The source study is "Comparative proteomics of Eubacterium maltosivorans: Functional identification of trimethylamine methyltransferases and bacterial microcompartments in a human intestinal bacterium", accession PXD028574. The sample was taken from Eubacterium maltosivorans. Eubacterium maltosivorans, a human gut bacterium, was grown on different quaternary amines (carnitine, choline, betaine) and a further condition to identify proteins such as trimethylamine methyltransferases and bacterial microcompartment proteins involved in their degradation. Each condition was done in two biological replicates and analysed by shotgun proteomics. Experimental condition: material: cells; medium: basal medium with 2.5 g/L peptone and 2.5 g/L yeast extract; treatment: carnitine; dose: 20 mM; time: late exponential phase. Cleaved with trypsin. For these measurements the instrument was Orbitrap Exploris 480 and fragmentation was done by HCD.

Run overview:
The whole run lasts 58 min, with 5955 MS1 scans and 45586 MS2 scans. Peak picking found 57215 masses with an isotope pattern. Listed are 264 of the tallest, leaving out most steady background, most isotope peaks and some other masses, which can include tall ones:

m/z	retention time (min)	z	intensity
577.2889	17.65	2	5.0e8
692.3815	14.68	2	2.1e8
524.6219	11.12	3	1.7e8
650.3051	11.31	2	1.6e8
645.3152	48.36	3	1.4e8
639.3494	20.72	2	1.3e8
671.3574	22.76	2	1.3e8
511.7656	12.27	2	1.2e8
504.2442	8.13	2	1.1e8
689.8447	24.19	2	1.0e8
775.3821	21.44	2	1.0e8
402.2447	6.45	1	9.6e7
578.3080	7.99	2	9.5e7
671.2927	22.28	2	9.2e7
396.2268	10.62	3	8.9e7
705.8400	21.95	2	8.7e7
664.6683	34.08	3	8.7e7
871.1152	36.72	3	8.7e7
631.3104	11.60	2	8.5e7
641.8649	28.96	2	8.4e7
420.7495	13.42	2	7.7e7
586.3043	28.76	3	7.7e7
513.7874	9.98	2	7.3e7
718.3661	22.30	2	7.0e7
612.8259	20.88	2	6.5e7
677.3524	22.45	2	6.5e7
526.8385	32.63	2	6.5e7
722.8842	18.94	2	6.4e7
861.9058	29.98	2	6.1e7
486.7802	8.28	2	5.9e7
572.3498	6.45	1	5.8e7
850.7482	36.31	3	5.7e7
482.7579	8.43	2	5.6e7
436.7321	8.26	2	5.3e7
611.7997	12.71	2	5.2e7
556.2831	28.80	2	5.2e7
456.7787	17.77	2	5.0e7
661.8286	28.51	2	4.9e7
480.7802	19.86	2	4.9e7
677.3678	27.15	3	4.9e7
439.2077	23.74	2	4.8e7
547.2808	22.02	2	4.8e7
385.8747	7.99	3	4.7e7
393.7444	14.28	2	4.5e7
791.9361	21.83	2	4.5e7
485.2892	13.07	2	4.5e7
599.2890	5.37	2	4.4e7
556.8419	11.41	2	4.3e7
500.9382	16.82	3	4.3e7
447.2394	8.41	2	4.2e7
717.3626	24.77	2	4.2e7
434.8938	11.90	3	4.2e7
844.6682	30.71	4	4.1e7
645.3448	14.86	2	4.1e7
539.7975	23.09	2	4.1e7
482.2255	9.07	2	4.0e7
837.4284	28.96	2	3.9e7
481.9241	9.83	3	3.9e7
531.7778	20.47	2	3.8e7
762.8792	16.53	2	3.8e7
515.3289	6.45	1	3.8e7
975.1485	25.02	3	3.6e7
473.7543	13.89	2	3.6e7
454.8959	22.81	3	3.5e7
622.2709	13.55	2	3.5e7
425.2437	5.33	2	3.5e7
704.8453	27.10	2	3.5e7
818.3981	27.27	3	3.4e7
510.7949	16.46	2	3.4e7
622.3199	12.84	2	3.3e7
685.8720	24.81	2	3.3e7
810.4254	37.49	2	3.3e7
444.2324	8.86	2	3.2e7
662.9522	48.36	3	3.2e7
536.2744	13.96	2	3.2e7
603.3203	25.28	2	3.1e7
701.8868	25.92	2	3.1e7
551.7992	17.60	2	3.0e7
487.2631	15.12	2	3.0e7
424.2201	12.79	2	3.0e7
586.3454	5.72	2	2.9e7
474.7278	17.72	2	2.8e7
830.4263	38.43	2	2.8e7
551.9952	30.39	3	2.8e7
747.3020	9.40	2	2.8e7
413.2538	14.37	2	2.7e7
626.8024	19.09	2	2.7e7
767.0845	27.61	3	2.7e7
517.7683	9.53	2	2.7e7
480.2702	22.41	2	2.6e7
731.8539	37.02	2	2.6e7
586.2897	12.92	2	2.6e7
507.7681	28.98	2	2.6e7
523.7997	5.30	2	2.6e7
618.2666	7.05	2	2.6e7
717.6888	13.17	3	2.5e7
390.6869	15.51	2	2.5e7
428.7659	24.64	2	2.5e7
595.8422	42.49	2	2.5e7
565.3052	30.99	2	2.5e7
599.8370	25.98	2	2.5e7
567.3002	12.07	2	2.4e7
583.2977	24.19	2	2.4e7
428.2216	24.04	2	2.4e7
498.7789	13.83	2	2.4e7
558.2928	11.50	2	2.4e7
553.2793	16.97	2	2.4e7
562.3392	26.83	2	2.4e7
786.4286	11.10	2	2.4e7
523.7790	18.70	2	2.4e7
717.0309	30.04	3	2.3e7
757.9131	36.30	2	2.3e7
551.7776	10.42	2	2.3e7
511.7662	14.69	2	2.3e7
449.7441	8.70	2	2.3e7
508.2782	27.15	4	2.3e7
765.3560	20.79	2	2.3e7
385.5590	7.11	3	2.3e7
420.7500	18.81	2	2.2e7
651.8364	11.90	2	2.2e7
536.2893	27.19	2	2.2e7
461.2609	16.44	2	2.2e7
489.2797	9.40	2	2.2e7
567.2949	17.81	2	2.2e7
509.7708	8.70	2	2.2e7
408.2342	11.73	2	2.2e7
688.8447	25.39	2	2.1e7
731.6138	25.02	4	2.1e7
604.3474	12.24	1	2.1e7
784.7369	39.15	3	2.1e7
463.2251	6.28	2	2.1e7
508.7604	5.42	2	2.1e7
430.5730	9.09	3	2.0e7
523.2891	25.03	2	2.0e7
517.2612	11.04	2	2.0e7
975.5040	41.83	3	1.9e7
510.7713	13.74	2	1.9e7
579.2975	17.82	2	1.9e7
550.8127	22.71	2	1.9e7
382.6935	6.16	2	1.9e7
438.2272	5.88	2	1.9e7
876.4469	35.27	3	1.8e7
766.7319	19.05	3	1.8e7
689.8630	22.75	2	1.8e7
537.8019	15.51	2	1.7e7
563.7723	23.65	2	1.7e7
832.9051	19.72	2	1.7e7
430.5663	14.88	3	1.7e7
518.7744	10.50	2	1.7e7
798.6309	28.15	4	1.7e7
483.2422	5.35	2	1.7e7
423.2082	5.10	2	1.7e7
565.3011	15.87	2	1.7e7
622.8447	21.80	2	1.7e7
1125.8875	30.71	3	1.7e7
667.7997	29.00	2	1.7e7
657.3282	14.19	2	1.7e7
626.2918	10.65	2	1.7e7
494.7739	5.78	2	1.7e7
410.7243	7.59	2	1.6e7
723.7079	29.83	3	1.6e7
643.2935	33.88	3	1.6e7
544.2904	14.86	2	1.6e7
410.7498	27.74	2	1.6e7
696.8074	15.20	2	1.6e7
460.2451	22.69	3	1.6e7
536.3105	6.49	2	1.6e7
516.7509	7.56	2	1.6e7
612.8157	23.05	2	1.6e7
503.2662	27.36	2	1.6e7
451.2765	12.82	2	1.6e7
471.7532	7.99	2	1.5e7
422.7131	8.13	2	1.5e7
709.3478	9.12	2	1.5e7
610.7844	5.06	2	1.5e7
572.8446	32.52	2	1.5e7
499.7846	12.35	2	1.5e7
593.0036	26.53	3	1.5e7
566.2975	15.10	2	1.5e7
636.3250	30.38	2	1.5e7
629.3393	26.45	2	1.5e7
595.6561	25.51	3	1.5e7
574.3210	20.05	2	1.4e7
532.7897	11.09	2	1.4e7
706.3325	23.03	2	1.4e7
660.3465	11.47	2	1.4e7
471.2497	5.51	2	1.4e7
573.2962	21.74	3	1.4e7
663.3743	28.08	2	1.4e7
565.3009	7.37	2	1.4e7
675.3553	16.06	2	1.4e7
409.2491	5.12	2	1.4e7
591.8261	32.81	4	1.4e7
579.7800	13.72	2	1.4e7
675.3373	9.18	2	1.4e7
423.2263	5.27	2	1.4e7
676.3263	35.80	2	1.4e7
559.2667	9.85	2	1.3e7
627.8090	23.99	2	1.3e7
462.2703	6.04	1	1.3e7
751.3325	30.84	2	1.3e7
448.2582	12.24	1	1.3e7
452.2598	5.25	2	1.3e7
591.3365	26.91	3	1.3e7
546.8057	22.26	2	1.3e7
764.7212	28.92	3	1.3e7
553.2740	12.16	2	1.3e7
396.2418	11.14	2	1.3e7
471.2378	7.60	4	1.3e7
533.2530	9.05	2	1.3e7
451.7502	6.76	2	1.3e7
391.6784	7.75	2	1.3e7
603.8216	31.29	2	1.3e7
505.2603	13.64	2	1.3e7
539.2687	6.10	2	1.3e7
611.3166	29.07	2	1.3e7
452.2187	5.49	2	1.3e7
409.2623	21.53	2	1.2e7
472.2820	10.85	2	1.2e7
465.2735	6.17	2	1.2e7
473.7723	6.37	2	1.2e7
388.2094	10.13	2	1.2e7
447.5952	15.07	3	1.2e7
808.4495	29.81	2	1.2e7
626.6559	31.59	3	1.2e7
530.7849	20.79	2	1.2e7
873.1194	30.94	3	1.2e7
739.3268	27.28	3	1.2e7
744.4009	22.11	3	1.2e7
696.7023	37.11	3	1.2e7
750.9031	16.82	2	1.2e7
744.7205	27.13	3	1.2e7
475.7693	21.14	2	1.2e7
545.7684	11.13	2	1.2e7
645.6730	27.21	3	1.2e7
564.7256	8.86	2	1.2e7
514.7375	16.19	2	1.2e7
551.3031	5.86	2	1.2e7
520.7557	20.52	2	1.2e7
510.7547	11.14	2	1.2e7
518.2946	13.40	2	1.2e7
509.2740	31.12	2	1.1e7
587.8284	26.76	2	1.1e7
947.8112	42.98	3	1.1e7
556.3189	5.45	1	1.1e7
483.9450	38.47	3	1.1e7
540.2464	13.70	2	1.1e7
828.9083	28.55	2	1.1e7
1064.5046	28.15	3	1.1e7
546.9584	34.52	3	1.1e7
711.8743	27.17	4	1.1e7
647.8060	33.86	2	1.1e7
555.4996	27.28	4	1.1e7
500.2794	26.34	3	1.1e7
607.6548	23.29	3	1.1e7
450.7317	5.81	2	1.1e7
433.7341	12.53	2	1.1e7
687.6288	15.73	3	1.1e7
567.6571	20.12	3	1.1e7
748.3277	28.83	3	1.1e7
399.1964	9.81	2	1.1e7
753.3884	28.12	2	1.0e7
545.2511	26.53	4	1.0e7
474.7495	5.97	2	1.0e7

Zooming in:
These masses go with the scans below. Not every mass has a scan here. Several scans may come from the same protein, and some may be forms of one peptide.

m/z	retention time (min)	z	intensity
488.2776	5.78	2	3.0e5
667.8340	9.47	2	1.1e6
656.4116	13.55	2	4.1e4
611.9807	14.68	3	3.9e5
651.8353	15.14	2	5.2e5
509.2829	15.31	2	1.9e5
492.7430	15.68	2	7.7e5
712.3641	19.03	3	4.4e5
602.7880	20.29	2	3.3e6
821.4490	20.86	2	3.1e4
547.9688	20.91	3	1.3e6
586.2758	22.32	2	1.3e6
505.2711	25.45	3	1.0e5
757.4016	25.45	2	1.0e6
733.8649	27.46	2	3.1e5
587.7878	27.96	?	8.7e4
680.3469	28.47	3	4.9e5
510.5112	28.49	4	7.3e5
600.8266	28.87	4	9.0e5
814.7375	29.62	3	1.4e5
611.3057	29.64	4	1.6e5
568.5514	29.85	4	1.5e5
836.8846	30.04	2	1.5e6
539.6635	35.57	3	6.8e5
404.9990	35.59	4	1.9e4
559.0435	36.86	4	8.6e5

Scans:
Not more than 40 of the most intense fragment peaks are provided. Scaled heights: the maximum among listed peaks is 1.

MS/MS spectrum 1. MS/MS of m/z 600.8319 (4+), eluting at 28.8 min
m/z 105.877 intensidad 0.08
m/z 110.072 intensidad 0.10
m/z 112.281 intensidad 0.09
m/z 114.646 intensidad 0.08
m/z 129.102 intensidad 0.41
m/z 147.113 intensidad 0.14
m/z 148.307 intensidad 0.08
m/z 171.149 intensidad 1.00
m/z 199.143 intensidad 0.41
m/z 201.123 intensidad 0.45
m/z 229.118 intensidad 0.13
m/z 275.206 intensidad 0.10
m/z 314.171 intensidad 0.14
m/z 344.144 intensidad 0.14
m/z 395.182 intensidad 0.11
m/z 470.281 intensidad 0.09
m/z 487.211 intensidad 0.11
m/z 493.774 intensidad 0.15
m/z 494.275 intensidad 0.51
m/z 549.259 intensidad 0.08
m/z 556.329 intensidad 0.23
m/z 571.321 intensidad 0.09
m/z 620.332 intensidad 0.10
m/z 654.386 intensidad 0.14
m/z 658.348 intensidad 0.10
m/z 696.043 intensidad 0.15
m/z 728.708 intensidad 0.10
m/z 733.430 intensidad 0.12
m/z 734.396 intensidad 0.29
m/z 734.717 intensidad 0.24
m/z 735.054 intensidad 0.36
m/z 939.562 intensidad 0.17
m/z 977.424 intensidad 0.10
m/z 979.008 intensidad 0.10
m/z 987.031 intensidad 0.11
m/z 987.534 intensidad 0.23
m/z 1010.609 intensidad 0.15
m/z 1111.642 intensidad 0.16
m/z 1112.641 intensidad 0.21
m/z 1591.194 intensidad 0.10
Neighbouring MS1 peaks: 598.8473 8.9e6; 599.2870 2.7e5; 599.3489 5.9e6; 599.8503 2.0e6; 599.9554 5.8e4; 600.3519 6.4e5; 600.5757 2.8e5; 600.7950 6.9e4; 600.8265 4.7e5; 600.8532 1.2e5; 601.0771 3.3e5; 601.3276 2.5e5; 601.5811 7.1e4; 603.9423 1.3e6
Interpreted peaks:
147.113,y1
275.206,y2
654.386,y5
939.562,y8
470.281,y8^2
1010.609,y9
1111.642,y10
556.329,y10^2
987.031,y18^2
658.348,y18^3
696.043,y19^3
734.396,y20^3
199.143,b2
314.171,b3
129.102,y1-18
171.149,a2
201.123,internal-DI-28
229.118,internal-DI
344.144,internal-DID
110.072,immonium H
987.534,y18^2 13C
1112.641,y10 13C
Candidates, best first:
  VVDIDFKDGEGITATAIHIEKK with an M+1 precursor (good, 90%)
Protein: Oleate hydratase (CPZ25_004205, A0A4V1GLQ0)

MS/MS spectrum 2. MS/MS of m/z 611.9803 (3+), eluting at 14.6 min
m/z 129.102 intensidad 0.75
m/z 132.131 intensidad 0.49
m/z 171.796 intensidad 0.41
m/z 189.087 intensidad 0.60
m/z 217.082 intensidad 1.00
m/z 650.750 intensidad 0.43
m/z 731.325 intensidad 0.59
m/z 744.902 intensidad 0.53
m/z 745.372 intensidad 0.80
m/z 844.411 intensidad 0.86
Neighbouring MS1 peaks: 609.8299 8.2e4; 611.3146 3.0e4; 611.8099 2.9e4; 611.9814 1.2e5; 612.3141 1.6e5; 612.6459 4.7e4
Interpreted peaks:
744.902,y13^2
217.082,b2
731.325,b7
844.411,b8
129.102,y1-18
189.087,a2
Candidates, best first:
  SEEAKGEIVNMKLEEK (good, 90%)
Protein: Electron transfer flavoprotein subunit alpha (CPZ25_002240, A0A4P9C4F4)

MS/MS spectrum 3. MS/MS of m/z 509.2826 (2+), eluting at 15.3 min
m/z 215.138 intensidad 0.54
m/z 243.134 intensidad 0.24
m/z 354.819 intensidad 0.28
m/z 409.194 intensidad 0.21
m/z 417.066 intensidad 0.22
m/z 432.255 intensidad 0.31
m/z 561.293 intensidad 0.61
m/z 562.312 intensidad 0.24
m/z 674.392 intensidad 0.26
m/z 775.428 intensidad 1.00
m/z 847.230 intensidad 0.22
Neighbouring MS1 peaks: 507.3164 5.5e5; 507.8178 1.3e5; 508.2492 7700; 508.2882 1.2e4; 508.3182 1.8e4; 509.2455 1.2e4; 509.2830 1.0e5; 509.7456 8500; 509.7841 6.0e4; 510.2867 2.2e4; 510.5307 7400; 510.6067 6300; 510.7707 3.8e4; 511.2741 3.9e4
Interpreted peaks:
432.255,y4
561.293,y5
674.392,y6
775.428,y7
243.134,b2
215.138,a2
Candidates, best first:
  IETLEGVTR (firm, 99%)
Protein: Oleate hydratase (CPZ25_004205, A0A4V1GLQ0)

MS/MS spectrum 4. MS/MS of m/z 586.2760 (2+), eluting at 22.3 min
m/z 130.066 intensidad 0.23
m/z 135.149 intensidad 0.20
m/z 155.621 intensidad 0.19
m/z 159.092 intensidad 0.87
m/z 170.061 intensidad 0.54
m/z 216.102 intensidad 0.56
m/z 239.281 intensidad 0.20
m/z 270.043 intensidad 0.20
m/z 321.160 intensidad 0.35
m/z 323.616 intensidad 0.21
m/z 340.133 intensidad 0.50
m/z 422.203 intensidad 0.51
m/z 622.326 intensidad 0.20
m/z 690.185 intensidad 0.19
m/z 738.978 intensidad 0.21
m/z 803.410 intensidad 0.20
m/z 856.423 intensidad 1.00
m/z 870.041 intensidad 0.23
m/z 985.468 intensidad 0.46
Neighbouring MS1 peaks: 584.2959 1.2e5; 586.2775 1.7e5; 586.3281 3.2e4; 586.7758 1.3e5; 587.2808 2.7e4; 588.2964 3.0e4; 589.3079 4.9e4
Interpreted peaks:
321.160,y2
422.203,y3
622.326,y5
856.423,y7
985.468,y8
159.092,immonium W
Candidates, best first:
  WESFTVTC[Propionamide]K (fair, 75%)
Protein: Oleate hydratase (CPZ25_004205, A0A4V1GLQ0), if the peptide is right

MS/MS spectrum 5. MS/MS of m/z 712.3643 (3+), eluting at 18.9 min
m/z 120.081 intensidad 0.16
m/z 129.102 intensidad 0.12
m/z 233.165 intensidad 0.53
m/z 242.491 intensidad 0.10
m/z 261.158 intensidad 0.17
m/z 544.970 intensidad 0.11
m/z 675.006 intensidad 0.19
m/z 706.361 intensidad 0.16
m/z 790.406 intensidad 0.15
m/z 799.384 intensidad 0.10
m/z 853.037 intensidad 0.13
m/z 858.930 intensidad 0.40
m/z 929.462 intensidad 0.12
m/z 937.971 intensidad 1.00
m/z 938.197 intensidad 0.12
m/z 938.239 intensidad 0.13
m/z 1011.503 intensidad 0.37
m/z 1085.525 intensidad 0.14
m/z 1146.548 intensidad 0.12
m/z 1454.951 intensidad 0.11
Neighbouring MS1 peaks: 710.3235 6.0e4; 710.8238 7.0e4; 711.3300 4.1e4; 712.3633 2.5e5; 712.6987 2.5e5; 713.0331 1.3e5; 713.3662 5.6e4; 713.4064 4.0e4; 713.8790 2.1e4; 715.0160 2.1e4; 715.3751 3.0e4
Interpreted peaks:
790.406,y7
858.930,y15^2
937.971,y17^2
1011.503,y18^2
261.158,b2
1146.548,b10
929.462,b17^2
129.102,y1-18
233.165,a2
706.361,precursor-18^3
120.081,immonium F
Candidates, best first:
  IFSAPERSEEAKGEIVNMK (good, 90%)
Protein: Electron transfer flavoprotein subunit alpha (CPZ25_002240, A0A4P9C4F4)

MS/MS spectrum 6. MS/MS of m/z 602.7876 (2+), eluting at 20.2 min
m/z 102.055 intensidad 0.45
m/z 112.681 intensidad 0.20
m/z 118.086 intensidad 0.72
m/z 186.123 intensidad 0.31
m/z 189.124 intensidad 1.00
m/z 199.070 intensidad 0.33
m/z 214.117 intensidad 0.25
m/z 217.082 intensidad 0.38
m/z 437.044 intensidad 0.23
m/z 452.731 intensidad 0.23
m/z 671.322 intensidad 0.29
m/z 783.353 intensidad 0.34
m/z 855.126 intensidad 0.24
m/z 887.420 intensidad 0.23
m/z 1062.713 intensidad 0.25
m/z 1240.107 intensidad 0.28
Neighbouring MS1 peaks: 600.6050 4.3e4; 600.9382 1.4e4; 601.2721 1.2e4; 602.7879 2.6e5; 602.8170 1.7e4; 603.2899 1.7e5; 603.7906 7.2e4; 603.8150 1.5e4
Interpreted peaks:
118.086,y1
189.124,y2
214.117,b2
887.420,b8
783.353,b7-17
186.123,a2
199.070,internal-ES-18
217.082,internal-ES
102.055,immonium E
Candidates, best first:
  NVNETLESEAV (good, 90%)
Protein: Electron transfer flavoprotein subunit alpha (CPZ25_002240, A0A4P9C4F4)

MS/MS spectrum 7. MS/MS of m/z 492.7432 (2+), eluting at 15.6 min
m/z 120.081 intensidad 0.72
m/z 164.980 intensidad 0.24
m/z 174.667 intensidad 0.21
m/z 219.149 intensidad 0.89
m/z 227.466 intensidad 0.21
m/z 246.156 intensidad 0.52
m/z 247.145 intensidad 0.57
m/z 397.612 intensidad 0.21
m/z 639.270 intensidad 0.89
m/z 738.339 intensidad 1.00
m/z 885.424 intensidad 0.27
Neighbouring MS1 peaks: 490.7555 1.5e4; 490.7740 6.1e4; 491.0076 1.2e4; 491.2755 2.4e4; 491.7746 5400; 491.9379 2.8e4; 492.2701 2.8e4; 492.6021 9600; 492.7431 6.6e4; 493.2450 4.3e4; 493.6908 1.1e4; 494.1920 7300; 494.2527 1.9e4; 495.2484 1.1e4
Interpreted peaks:
246.156,y2
639.270,y5
738.339,y6
885.424,y7
247.145,b2
219.149,a2
120.081,immonium F
Candidates, best first:
  VFVYDDAR (firm, 99%)
Protein: Electron transfer flavoprotein subunit alpha (CPZ25_002240, A0A4P9C4F4)

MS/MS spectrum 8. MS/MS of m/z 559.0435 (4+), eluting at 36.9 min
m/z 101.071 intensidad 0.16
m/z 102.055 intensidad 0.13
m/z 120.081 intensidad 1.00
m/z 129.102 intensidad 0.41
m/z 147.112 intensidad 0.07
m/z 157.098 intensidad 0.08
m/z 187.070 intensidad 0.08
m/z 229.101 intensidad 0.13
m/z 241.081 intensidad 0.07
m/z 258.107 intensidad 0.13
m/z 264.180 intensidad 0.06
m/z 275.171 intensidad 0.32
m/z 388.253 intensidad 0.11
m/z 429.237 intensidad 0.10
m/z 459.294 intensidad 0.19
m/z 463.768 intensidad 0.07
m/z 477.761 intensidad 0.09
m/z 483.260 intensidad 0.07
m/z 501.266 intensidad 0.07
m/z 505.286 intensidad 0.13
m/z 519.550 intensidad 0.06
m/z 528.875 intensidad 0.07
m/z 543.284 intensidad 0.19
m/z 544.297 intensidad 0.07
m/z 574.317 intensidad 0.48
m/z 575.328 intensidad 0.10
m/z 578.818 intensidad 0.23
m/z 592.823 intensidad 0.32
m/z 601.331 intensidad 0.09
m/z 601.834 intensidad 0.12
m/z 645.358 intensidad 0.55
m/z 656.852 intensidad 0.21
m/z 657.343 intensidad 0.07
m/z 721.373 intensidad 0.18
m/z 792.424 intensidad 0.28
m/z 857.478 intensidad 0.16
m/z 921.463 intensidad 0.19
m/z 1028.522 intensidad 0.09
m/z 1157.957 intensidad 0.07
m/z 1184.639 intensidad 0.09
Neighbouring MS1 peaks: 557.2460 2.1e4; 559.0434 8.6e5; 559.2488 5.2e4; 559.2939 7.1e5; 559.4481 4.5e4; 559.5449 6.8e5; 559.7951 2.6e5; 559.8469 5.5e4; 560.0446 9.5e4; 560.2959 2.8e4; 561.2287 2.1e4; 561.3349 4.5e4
Interpreted peaks:
147.112,y1
275.171,y3
388.253,y4
459.294,y5
574.317,y6
645.358,y7
792.424,y8
921.463,y9
157.098,b2
501.266,b5
857.478,b8
429.237,b8^2
477.761,b9^2
543.284,b10^2
1184.639,b11
592.823,b11^2
656.852,b12^2
721.373,b13^2
483.260,b5-18
129.102,a2
187.070,internal-AD
229.101,internal-PM
258.107,internal-QE
101.071,immonium Q
102.055,immonium E
120.081,immonium F
Candidates, best first:
  GVKSEKDLPMVQEFADAIGAK (firm, 99%)
Protein: Electron transfer flavoprotein subunit alpha (CPZ25_002240, A0A4P9C4F4)

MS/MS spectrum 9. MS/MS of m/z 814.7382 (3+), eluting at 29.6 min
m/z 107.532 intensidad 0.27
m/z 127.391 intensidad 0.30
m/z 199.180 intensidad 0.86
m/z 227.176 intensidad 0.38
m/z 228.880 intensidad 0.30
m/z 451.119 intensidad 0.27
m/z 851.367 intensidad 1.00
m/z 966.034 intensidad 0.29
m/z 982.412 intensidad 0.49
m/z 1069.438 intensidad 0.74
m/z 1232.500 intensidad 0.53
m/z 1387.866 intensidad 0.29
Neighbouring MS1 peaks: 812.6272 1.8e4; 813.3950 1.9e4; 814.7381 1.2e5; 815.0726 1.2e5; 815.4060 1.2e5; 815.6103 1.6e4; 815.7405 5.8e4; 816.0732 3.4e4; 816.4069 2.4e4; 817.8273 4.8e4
Interpreted peaks:
851.367,y7
982.412,y8
1069.438,y9
1232.500,y10
227.176,b2
199.180,a2
Candidates, best first:
  LIDKDGKILDVYSMGFNNEDR (good, 90%)
Protein: Oleate hydratase (CPZ25_004205, A0A4V1GLQ0)

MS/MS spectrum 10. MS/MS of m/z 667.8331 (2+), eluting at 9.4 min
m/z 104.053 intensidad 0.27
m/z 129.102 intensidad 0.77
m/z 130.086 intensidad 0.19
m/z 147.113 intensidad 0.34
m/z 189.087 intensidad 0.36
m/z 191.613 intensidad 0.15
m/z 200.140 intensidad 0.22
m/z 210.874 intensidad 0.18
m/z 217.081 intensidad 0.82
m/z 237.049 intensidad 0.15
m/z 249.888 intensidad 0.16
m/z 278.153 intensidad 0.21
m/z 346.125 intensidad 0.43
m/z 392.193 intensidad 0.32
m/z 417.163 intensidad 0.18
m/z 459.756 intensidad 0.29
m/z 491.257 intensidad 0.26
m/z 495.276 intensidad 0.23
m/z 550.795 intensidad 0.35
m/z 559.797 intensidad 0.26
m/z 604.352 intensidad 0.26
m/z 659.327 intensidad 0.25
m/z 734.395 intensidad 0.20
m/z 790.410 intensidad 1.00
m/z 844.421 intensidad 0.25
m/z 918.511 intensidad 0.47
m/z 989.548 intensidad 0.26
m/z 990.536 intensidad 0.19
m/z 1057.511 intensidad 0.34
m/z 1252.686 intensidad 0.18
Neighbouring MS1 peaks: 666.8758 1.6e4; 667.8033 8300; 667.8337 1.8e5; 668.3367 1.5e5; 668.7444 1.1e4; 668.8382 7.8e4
Against scan 2, this peptide measures about 499.27 Da lighter. Recurring here: that scan's b2 and b8. Shifted by that mass, divided by the ion's charge: scan 2's y13^2 to 495.276 (y9^2 here).
Interpreted peaks:
147.113,y1
278.153,y2
392.193,y3
491.257,y4
604.352,y5
790.410,y7
918.511,y8
459.756,y8^2
989.548,y9
495.276,y9^2
559.797,y10^2
217.081,b2
346.125,b3
417.163,b4
844.421,b8
1057.511,b10
129.102,y1-18
130.086,y1-17
550.795,y10-18^2
189.087,a2
659.327,precursor-17^2
200.140,internal-AK
104.053,immonium M
Candidates, best first:
  SEEAKGEIVNMK (firm, 99%)
Protein: Electron transfer flavoprotein subunit alpha (CPZ25_002240, A0A4P9C4F4)

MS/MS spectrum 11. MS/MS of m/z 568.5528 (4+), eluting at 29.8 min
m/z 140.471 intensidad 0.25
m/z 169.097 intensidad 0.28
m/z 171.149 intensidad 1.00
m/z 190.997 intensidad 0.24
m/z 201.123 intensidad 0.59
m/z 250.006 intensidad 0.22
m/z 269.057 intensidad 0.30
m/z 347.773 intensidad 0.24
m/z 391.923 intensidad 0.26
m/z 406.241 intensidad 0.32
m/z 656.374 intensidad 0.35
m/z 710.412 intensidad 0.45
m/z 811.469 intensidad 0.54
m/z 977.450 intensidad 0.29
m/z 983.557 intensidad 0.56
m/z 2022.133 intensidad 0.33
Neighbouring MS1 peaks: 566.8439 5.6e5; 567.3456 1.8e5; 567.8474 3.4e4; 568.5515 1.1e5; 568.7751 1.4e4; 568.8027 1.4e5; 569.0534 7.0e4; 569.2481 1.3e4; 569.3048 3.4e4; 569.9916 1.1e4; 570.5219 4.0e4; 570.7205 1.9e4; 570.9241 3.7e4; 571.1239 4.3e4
Interpreted peaks:
710.412,y6
811.469,y7
406.241,y7^2
983.557,y9
171.149,a2
Candidates, best first:
  VVDIDFKDGEGITATAIHIEK (tentative, 60%)
Protein: Oleate hydratase (CPZ25_004205, A0A4V1GLQ0), if the peptide is right

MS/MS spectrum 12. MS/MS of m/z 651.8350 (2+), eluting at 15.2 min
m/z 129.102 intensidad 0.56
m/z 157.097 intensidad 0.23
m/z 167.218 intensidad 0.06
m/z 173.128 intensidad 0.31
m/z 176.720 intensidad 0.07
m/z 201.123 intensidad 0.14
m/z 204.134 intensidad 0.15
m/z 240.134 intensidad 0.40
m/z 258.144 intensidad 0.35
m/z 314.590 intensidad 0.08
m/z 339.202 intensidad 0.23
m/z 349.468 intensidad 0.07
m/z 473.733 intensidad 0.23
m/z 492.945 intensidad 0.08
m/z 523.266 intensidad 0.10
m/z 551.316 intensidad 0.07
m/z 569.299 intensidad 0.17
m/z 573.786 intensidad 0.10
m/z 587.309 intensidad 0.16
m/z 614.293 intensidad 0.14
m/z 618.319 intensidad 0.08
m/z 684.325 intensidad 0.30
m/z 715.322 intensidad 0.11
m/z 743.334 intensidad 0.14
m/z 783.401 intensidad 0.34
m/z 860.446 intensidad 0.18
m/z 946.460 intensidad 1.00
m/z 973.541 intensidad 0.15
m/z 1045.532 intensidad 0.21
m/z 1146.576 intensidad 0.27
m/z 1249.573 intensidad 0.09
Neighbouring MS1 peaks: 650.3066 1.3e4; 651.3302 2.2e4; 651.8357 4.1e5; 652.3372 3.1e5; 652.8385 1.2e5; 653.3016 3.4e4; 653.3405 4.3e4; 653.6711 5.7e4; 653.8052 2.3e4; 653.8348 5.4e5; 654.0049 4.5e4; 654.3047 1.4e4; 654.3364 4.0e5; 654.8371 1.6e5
Interpreted peaks:
204.134,y2
569.299,y5
684.325,y6
783.401,y7
946.460,y8
473.733,y8^2
1045.532,y9
523.266,y9^2
1146.576,y10
573.786,y10^2
157.097,b2
258.144,b3
240.134,b3-18
339.202,b4-18
129.102,a2
173.128,internal-VT-28
201.123,internal-VT
Candidates, best first:
  GVTVYVDHVEGK (firm, 99%)
Protein: Electron transfer flavoprotein subunit alpha (CPZ25_002240, A0A4P9C4F4)

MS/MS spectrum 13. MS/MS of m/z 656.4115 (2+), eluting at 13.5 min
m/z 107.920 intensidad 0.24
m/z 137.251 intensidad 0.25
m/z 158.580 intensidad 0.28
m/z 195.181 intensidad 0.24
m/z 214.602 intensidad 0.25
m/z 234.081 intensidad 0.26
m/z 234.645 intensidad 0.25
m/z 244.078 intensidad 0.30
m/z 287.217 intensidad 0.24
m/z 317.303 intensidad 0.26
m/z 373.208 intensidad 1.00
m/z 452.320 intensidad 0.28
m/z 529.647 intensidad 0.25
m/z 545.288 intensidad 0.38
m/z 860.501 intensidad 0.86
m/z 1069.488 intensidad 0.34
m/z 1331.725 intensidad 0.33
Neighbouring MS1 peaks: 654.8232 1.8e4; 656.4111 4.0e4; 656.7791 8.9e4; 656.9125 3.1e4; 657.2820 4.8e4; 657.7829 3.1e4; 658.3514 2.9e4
Interpreted peaks:
860.501,y7
452.320,b4
Candidates, best first:
  KPIIPVTPYKR (tentative, 60%)
Protein: Oleate hydratase (CPZ25_004205, A0A4V1GLQ0), if the peptide is right

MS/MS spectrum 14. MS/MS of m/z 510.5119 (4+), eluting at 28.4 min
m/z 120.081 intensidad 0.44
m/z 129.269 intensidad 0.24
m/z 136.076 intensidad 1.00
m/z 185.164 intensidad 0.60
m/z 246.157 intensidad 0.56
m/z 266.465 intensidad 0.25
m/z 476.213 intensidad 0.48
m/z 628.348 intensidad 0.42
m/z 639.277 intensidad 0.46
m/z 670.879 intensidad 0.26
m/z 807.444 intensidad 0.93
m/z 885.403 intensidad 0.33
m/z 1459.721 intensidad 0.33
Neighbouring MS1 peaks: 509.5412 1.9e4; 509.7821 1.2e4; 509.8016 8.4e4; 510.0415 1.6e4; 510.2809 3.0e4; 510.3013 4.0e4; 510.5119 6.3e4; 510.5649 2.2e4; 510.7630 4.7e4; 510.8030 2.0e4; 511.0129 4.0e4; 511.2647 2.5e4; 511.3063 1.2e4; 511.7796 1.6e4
Interpreted peaks:
246.157,y2
476.213,y4
639.277,y5
885.403,y7
120.081,immonium F
136.076,immonium Y
Candidates, best first:
  ELLHYGVDKVFVYDDAR (good, 90%)
Protein: Electron transfer flavoprotein subunit alpha (CPZ25_002240, A0A4P9C4F4)

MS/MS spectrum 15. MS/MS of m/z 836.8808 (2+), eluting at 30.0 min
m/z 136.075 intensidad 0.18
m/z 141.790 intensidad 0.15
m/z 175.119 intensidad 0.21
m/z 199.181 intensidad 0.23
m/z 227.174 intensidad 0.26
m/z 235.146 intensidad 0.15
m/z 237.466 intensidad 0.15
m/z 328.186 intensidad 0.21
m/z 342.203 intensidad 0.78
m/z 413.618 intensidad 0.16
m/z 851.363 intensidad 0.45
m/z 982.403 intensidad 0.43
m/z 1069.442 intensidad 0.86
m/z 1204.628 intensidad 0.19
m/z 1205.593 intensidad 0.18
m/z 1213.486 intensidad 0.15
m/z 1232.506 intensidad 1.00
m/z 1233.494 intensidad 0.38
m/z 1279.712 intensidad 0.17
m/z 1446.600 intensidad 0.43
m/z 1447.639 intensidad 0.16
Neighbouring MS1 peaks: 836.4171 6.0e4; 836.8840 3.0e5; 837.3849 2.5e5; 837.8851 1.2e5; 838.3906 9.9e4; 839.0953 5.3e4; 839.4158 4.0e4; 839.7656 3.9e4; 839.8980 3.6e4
Against scan 9, the neutral mass is about 769.45 Da lighter. Shared peaks include that scan's b2, y7, y8, y9 and y10.
Interpreted peaks:
175.119,y1
851.363,y7
982.403,y8
1069.442,y9
1232.506,y10
1446.600,y12
227.174,b2
342.203,b3
199.181,a2
328.186,internal-LDV
136.075,immonium Y
Candidates, best first:
  ILDVYSMGFNNEDR (good, 90%)
Protein: Oleate hydratase (CPZ25_004205, A0A4V1GLQ0)

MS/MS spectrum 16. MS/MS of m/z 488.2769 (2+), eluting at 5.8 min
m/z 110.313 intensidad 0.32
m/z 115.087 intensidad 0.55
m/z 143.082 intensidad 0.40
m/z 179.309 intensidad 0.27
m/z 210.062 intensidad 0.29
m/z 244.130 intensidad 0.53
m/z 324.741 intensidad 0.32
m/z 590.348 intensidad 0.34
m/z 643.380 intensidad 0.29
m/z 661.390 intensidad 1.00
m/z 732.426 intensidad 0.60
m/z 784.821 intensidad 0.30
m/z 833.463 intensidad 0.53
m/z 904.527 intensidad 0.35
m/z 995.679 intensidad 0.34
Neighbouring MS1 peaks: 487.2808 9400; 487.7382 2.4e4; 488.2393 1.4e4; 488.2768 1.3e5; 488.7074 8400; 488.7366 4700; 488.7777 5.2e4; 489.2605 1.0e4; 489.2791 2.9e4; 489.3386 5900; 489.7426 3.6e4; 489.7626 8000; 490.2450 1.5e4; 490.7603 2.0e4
Interpreted peaks:
590.348,y6
661.390,y7
732.426,y8
143.082,b2
244.130,b3
643.380,y7-18
115.087,a2
Candidates, best first:
  AATAATVAATK (firm, 99%)
Protein: Oleate hydratase (CPZ25_004205, A0A4V1GLQ0)

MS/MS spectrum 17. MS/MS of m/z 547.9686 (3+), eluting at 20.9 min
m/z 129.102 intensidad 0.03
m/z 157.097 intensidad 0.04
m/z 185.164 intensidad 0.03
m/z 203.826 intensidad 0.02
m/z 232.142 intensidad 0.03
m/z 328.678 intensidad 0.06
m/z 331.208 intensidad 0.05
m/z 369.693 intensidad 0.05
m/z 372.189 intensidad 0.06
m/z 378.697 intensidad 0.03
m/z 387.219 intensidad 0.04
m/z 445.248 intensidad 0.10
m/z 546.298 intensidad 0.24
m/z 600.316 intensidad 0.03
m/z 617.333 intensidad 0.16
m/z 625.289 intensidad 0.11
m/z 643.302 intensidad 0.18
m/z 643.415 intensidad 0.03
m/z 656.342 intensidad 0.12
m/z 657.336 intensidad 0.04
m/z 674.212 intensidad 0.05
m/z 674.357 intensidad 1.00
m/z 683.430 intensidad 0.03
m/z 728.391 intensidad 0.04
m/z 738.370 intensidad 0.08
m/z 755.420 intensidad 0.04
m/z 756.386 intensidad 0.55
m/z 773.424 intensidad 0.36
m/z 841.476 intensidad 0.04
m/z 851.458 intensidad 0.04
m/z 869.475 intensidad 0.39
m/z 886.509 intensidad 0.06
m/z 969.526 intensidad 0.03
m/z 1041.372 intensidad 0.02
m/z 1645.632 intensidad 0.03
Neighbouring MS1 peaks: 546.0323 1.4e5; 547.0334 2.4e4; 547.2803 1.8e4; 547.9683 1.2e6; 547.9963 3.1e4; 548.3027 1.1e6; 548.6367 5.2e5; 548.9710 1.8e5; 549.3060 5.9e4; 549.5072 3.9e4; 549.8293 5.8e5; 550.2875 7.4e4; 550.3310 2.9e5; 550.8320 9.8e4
Interpreted peaks:
232.142,y2
331.208,y3
445.248,y4
546.298,y5
617.333,y6
674.357,y7
773.424,y8
387.219,y8^2
886.509,y9
372.189,b3
643.302,b6
756.386,b7
378.697,b7^2
869.475,b8
656.342,b13^2
657.336,y7-17
328.678,y7-18^2
755.420,y8-18
625.289,b6-18
738.370,b7-18
369.693,b7-18^2
851.458,b8-18
728.391,a7
841.476,a8
129.102,internal-VG-28
157.097,internal-VG
Candidates, best first:
  KENPSSILVGATNVGR (firm, 99%)
Protein: Electron transfer flavoprotein subunit alpha (CPZ25_002240, A0A4P9C4F4)

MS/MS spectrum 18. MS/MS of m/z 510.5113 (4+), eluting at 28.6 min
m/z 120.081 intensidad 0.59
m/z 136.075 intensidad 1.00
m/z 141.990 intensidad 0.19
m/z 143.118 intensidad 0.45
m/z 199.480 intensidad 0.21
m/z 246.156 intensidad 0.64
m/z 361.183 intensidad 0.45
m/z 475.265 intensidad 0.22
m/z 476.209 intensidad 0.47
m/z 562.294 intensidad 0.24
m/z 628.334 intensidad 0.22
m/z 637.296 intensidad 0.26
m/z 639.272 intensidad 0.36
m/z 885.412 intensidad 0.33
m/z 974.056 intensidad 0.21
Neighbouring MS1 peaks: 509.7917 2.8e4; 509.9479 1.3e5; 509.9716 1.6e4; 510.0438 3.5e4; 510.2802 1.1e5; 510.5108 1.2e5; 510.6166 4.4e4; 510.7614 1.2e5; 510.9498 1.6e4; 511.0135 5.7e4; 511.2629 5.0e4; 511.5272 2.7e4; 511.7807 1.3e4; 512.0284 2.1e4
Same precursor as scan 14 and at about the same time. Shared peaks include that scan's y2, y4, y5 and y7.
Interpreted peaks:
246.156,y2
361.183,y3
476.209,y4
639.272,y5
885.412,y7
475.265,b4-18
120.081,immonium F
136.075,immonium Y
Candidates, best first:
  ELLHYGVDKVFVYDDAR (good, 90%)
Protein: Electron transfer flavoprotein subunit alpha (CPZ25_002240, A0A4P9C4F4)

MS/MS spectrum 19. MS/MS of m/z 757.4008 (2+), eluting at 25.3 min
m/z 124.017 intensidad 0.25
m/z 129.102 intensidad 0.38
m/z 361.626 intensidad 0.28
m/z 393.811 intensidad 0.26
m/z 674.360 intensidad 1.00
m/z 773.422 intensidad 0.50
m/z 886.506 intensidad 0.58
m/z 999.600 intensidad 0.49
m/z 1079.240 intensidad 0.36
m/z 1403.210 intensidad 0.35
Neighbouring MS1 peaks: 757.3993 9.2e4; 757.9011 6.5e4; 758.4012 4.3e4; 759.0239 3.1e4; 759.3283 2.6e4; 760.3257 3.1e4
Against scan 17, the neutral mass is about 128.10 Da lighter. The peaks in common include scan 17's y7, y8 and y9.
Interpreted peaks:
674.360,y7
773.422,y8
886.506,y9
999.600,y10
Candidates, best first:
  ENPSSILVGATNVGR (good, 90%)
Protein: Electron transfer flavoprotein subunit alpha (CPZ25_002240, A0A4P9C4F4)

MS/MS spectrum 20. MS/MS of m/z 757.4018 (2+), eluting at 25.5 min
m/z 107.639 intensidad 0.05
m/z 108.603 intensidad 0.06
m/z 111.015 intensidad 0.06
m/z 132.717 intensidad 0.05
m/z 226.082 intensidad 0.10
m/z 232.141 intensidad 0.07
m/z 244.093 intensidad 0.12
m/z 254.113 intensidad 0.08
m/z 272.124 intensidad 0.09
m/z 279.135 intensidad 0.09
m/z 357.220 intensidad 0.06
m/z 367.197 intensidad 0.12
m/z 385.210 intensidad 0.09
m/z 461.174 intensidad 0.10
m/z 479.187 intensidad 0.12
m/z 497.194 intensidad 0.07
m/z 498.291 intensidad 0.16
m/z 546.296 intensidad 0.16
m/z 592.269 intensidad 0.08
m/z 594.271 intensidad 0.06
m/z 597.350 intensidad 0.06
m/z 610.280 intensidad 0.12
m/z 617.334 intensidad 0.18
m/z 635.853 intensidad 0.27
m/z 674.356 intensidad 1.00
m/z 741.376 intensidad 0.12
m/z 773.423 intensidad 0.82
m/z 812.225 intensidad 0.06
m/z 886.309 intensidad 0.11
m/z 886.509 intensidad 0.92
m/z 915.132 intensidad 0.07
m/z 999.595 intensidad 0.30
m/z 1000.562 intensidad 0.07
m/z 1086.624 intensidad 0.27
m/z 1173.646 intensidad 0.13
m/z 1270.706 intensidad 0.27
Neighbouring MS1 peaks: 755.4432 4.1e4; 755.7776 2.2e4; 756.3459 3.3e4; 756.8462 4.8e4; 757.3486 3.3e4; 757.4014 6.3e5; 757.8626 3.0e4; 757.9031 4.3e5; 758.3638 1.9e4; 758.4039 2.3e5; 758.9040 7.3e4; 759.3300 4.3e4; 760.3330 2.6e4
Same precursor as scan 19 and at about the same time. Recurring here: scan 19's y7, y8, y9 and y10.
Interpreted peaks:
232.141,y2
546.296,y5
617.334,y6
674.356,y7
773.423,y8
886.509,y9
999.595,y10
1086.624,y11
1173.646,y12
1270.706,y13
635.853,y13^2
244.093,b2
741.376,b7
226.082,b2-18
497.194,b5-18
610.280,b6-18
254.113,internal-PSS-18
272.124,internal-PSS
385.210,internal-PSSI
498.291,internal-PSSIL
Candidates, best first:
  ENPSSILVGATNVGR (firm, 99%)
Protein: Electron transfer flavoprotein subunit alpha (CPZ25_002240, A0A4P9C4F4)

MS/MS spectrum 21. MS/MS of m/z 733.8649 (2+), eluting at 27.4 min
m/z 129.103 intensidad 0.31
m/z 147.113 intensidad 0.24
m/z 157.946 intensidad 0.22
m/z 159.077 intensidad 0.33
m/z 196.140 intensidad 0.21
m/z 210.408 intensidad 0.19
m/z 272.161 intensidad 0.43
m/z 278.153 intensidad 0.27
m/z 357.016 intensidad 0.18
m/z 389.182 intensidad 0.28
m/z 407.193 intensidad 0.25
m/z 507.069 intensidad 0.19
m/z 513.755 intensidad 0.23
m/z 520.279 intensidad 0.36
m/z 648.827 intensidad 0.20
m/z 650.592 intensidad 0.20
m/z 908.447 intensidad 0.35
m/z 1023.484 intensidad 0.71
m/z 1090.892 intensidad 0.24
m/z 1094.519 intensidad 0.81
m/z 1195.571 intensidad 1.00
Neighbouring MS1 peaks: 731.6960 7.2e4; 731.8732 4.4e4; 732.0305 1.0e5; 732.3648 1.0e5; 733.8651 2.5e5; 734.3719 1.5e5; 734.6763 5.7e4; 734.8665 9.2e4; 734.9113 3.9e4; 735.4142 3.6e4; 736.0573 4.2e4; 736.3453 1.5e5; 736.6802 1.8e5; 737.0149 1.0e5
Interpreted peaks:
147.113,y1
278.153,y2
407.193,y3
520.279,y4
908.447,y7
1023.484,y8
1094.519,y9
1195.571,y10
159.077,b2
272.161,b3
129.103,y1-18
389.182,y3-18
Candidates, best first:
  TGLTADC[Propionamide]TILEMK (fair, 70%)
Protein: Electron transfer flavoprotein subunit alpha (CPZ25_002240, A0A4P9C4F4), if the peptide is right

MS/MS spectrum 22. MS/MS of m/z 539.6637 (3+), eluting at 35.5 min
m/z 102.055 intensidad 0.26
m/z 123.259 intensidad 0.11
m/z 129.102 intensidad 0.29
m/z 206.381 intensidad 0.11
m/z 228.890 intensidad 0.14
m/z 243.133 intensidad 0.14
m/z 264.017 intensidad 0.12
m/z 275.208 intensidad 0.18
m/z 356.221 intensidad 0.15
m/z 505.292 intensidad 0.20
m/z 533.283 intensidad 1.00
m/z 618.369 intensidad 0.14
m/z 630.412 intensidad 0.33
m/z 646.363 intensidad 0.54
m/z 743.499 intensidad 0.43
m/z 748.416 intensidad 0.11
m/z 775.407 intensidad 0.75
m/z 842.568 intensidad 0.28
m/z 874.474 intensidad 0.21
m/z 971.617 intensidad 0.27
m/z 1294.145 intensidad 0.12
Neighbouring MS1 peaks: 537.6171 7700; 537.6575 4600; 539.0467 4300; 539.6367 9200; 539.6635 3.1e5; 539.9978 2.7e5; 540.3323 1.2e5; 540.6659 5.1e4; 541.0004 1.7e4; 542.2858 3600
Interpreted peaks:
275.208,y2
630.412,y5
743.499,y6
842.568,y7
971.617,y8
533.283,b5
646.363,b6
775.407,b7
874.474,b8
129.102,y1-18
618.369,a6
243.133,internal-IE
102.055,immonium E
Candidates, best first:
  RFASAIEVLEIIKK (good, 90%)
Protein: Electron transfer flavoprotein subunit alpha (CPZ25_002240, A0A4P9C4F4)

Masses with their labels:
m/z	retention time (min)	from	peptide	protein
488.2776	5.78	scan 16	AATAATVAATK	Oleate hydratase (A0A4V1GLQ0)
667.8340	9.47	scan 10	SEEAKGEIVNMK	Electron transfer flavoprotein subunit alpha (A0A4P9C4F4)
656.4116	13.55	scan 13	KPIIPVTPYKR (uncertain)	Oleate hydratase (A0A4V1GLQ0), if the peptide is right
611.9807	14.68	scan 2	SEEAKGEIVNMKLEEK	Electron transfer flavoprotein subunit alpha (A0A4P9C4F4)
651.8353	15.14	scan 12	GVTVYVDHVEGK	Electron transfer flavoprotein subunit alpha (A0A4P9C4F4)
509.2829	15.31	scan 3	IETLEGVTR	Oleate hydratase (A0A4V1GLQ0)
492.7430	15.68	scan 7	VFVYDDAR	Electron transfer flavoprotein subunit alpha (A0A4P9C4F4)
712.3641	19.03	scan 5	IFSAPERSEEAKGEIVNMK	Electron transfer flavoprotein subunit alpha (A0A4P9C4F4)
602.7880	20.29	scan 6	NVNETLESEAV	Electron transfer flavoprotein subunit alpha (A0A4P9C4F4)
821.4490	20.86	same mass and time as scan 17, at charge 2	KENPSSILVGATNVGR	Electron transfer flavoprotein subunit alpha (A0A4P9C4F4)
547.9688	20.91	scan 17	KENPSSILVGATNVGR	Electron transfer flavoprotein subunit alpha (A0A4P9C4F4)
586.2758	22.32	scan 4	WESFTVTC[Propionamide]K (uncertain)	Oleate hydratase (A0A4V1GLQ0), if the peptide is right
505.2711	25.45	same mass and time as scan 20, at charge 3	ENPSSILVGATNVGR	Electron transfer flavoprotein subunit alpha (A0A4P9C4F4)
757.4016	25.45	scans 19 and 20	ENPSSILVGATNVGR	Electron transfer flavoprotein subunit alpha (A0A4P9C4F4)
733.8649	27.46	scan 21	TGLTADC[Propionamide]TILEMK (uncertain)	Electron transfer flavoprotein subunit alpha (A0A4P9C4F4), if the peptide is right
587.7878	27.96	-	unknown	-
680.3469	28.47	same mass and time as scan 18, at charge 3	ELLHYGVDKVFVYDDAR	Electron transfer flavoprotein subunit alpha (A0A4P9C4F4)
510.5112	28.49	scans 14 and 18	ELLHYGVDKVFVYDDAR	Electron transfer flavoprotein subunit alpha (A0A4P9C4F4)
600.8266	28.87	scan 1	VVDIDFKDGEGITATAIHIEKK with an M+1 precursor	Oleate hydratase (A0A4V1GLQ0)
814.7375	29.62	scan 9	LIDKDGKILDVYSMGFNNEDR	Oleate hydratase (A0A4V1GLQ0)
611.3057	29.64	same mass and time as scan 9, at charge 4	LIDKDGKILDVYSMGFNNEDR	Oleate hydratase (A0A4V1GLQ0)
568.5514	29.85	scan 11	VVDIDFKDGEGITATAIHIEK (uncertain)	Oleate hydratase (A0A4V1GLQ0), if the peptide is right
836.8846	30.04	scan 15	ILDVYSMGFNNEDR	Oleate hydratase (A0A4V1GLQ0)
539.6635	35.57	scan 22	RFASAIEVLEIIKK	Electron transfer flavoprotein subunit alpha (A0A4P9C4F4)
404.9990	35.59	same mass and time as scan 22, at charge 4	RFASAIEVLEIIKK	Electron transfer flavoprotein subunit alpha (A0A4P9C4F4)
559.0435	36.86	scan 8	GVKSEKDLPMVQEFADAIGAK	Electron transfer flavoprotein subunit alpha (A0A4P9C4F4)

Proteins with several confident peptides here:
- Scans 1, 3, 9, 15 and 16: 5 peptides of Oleate hydratase (CPZ25_004205, A0A4V1GLQ0). These scans cover residues 21-31, 157-177, 244-252 and 282-303 of its 575 residues. Scans 4, 11 and 13 may belong here too.
- Scans 2, 5, 6, 7, 8, 10, 12, 14, 17, 18, 19, 20 and 22: 11 peptides of Electron transfer flavoprotein subunit alpha (CPZ25_002240, A0A4P9C4F4). These scans cover residues 73-84, 122-138, 157-172, 232-268, 286-306 and 397-407 of its 407 residues. Scan 21 may belong here too.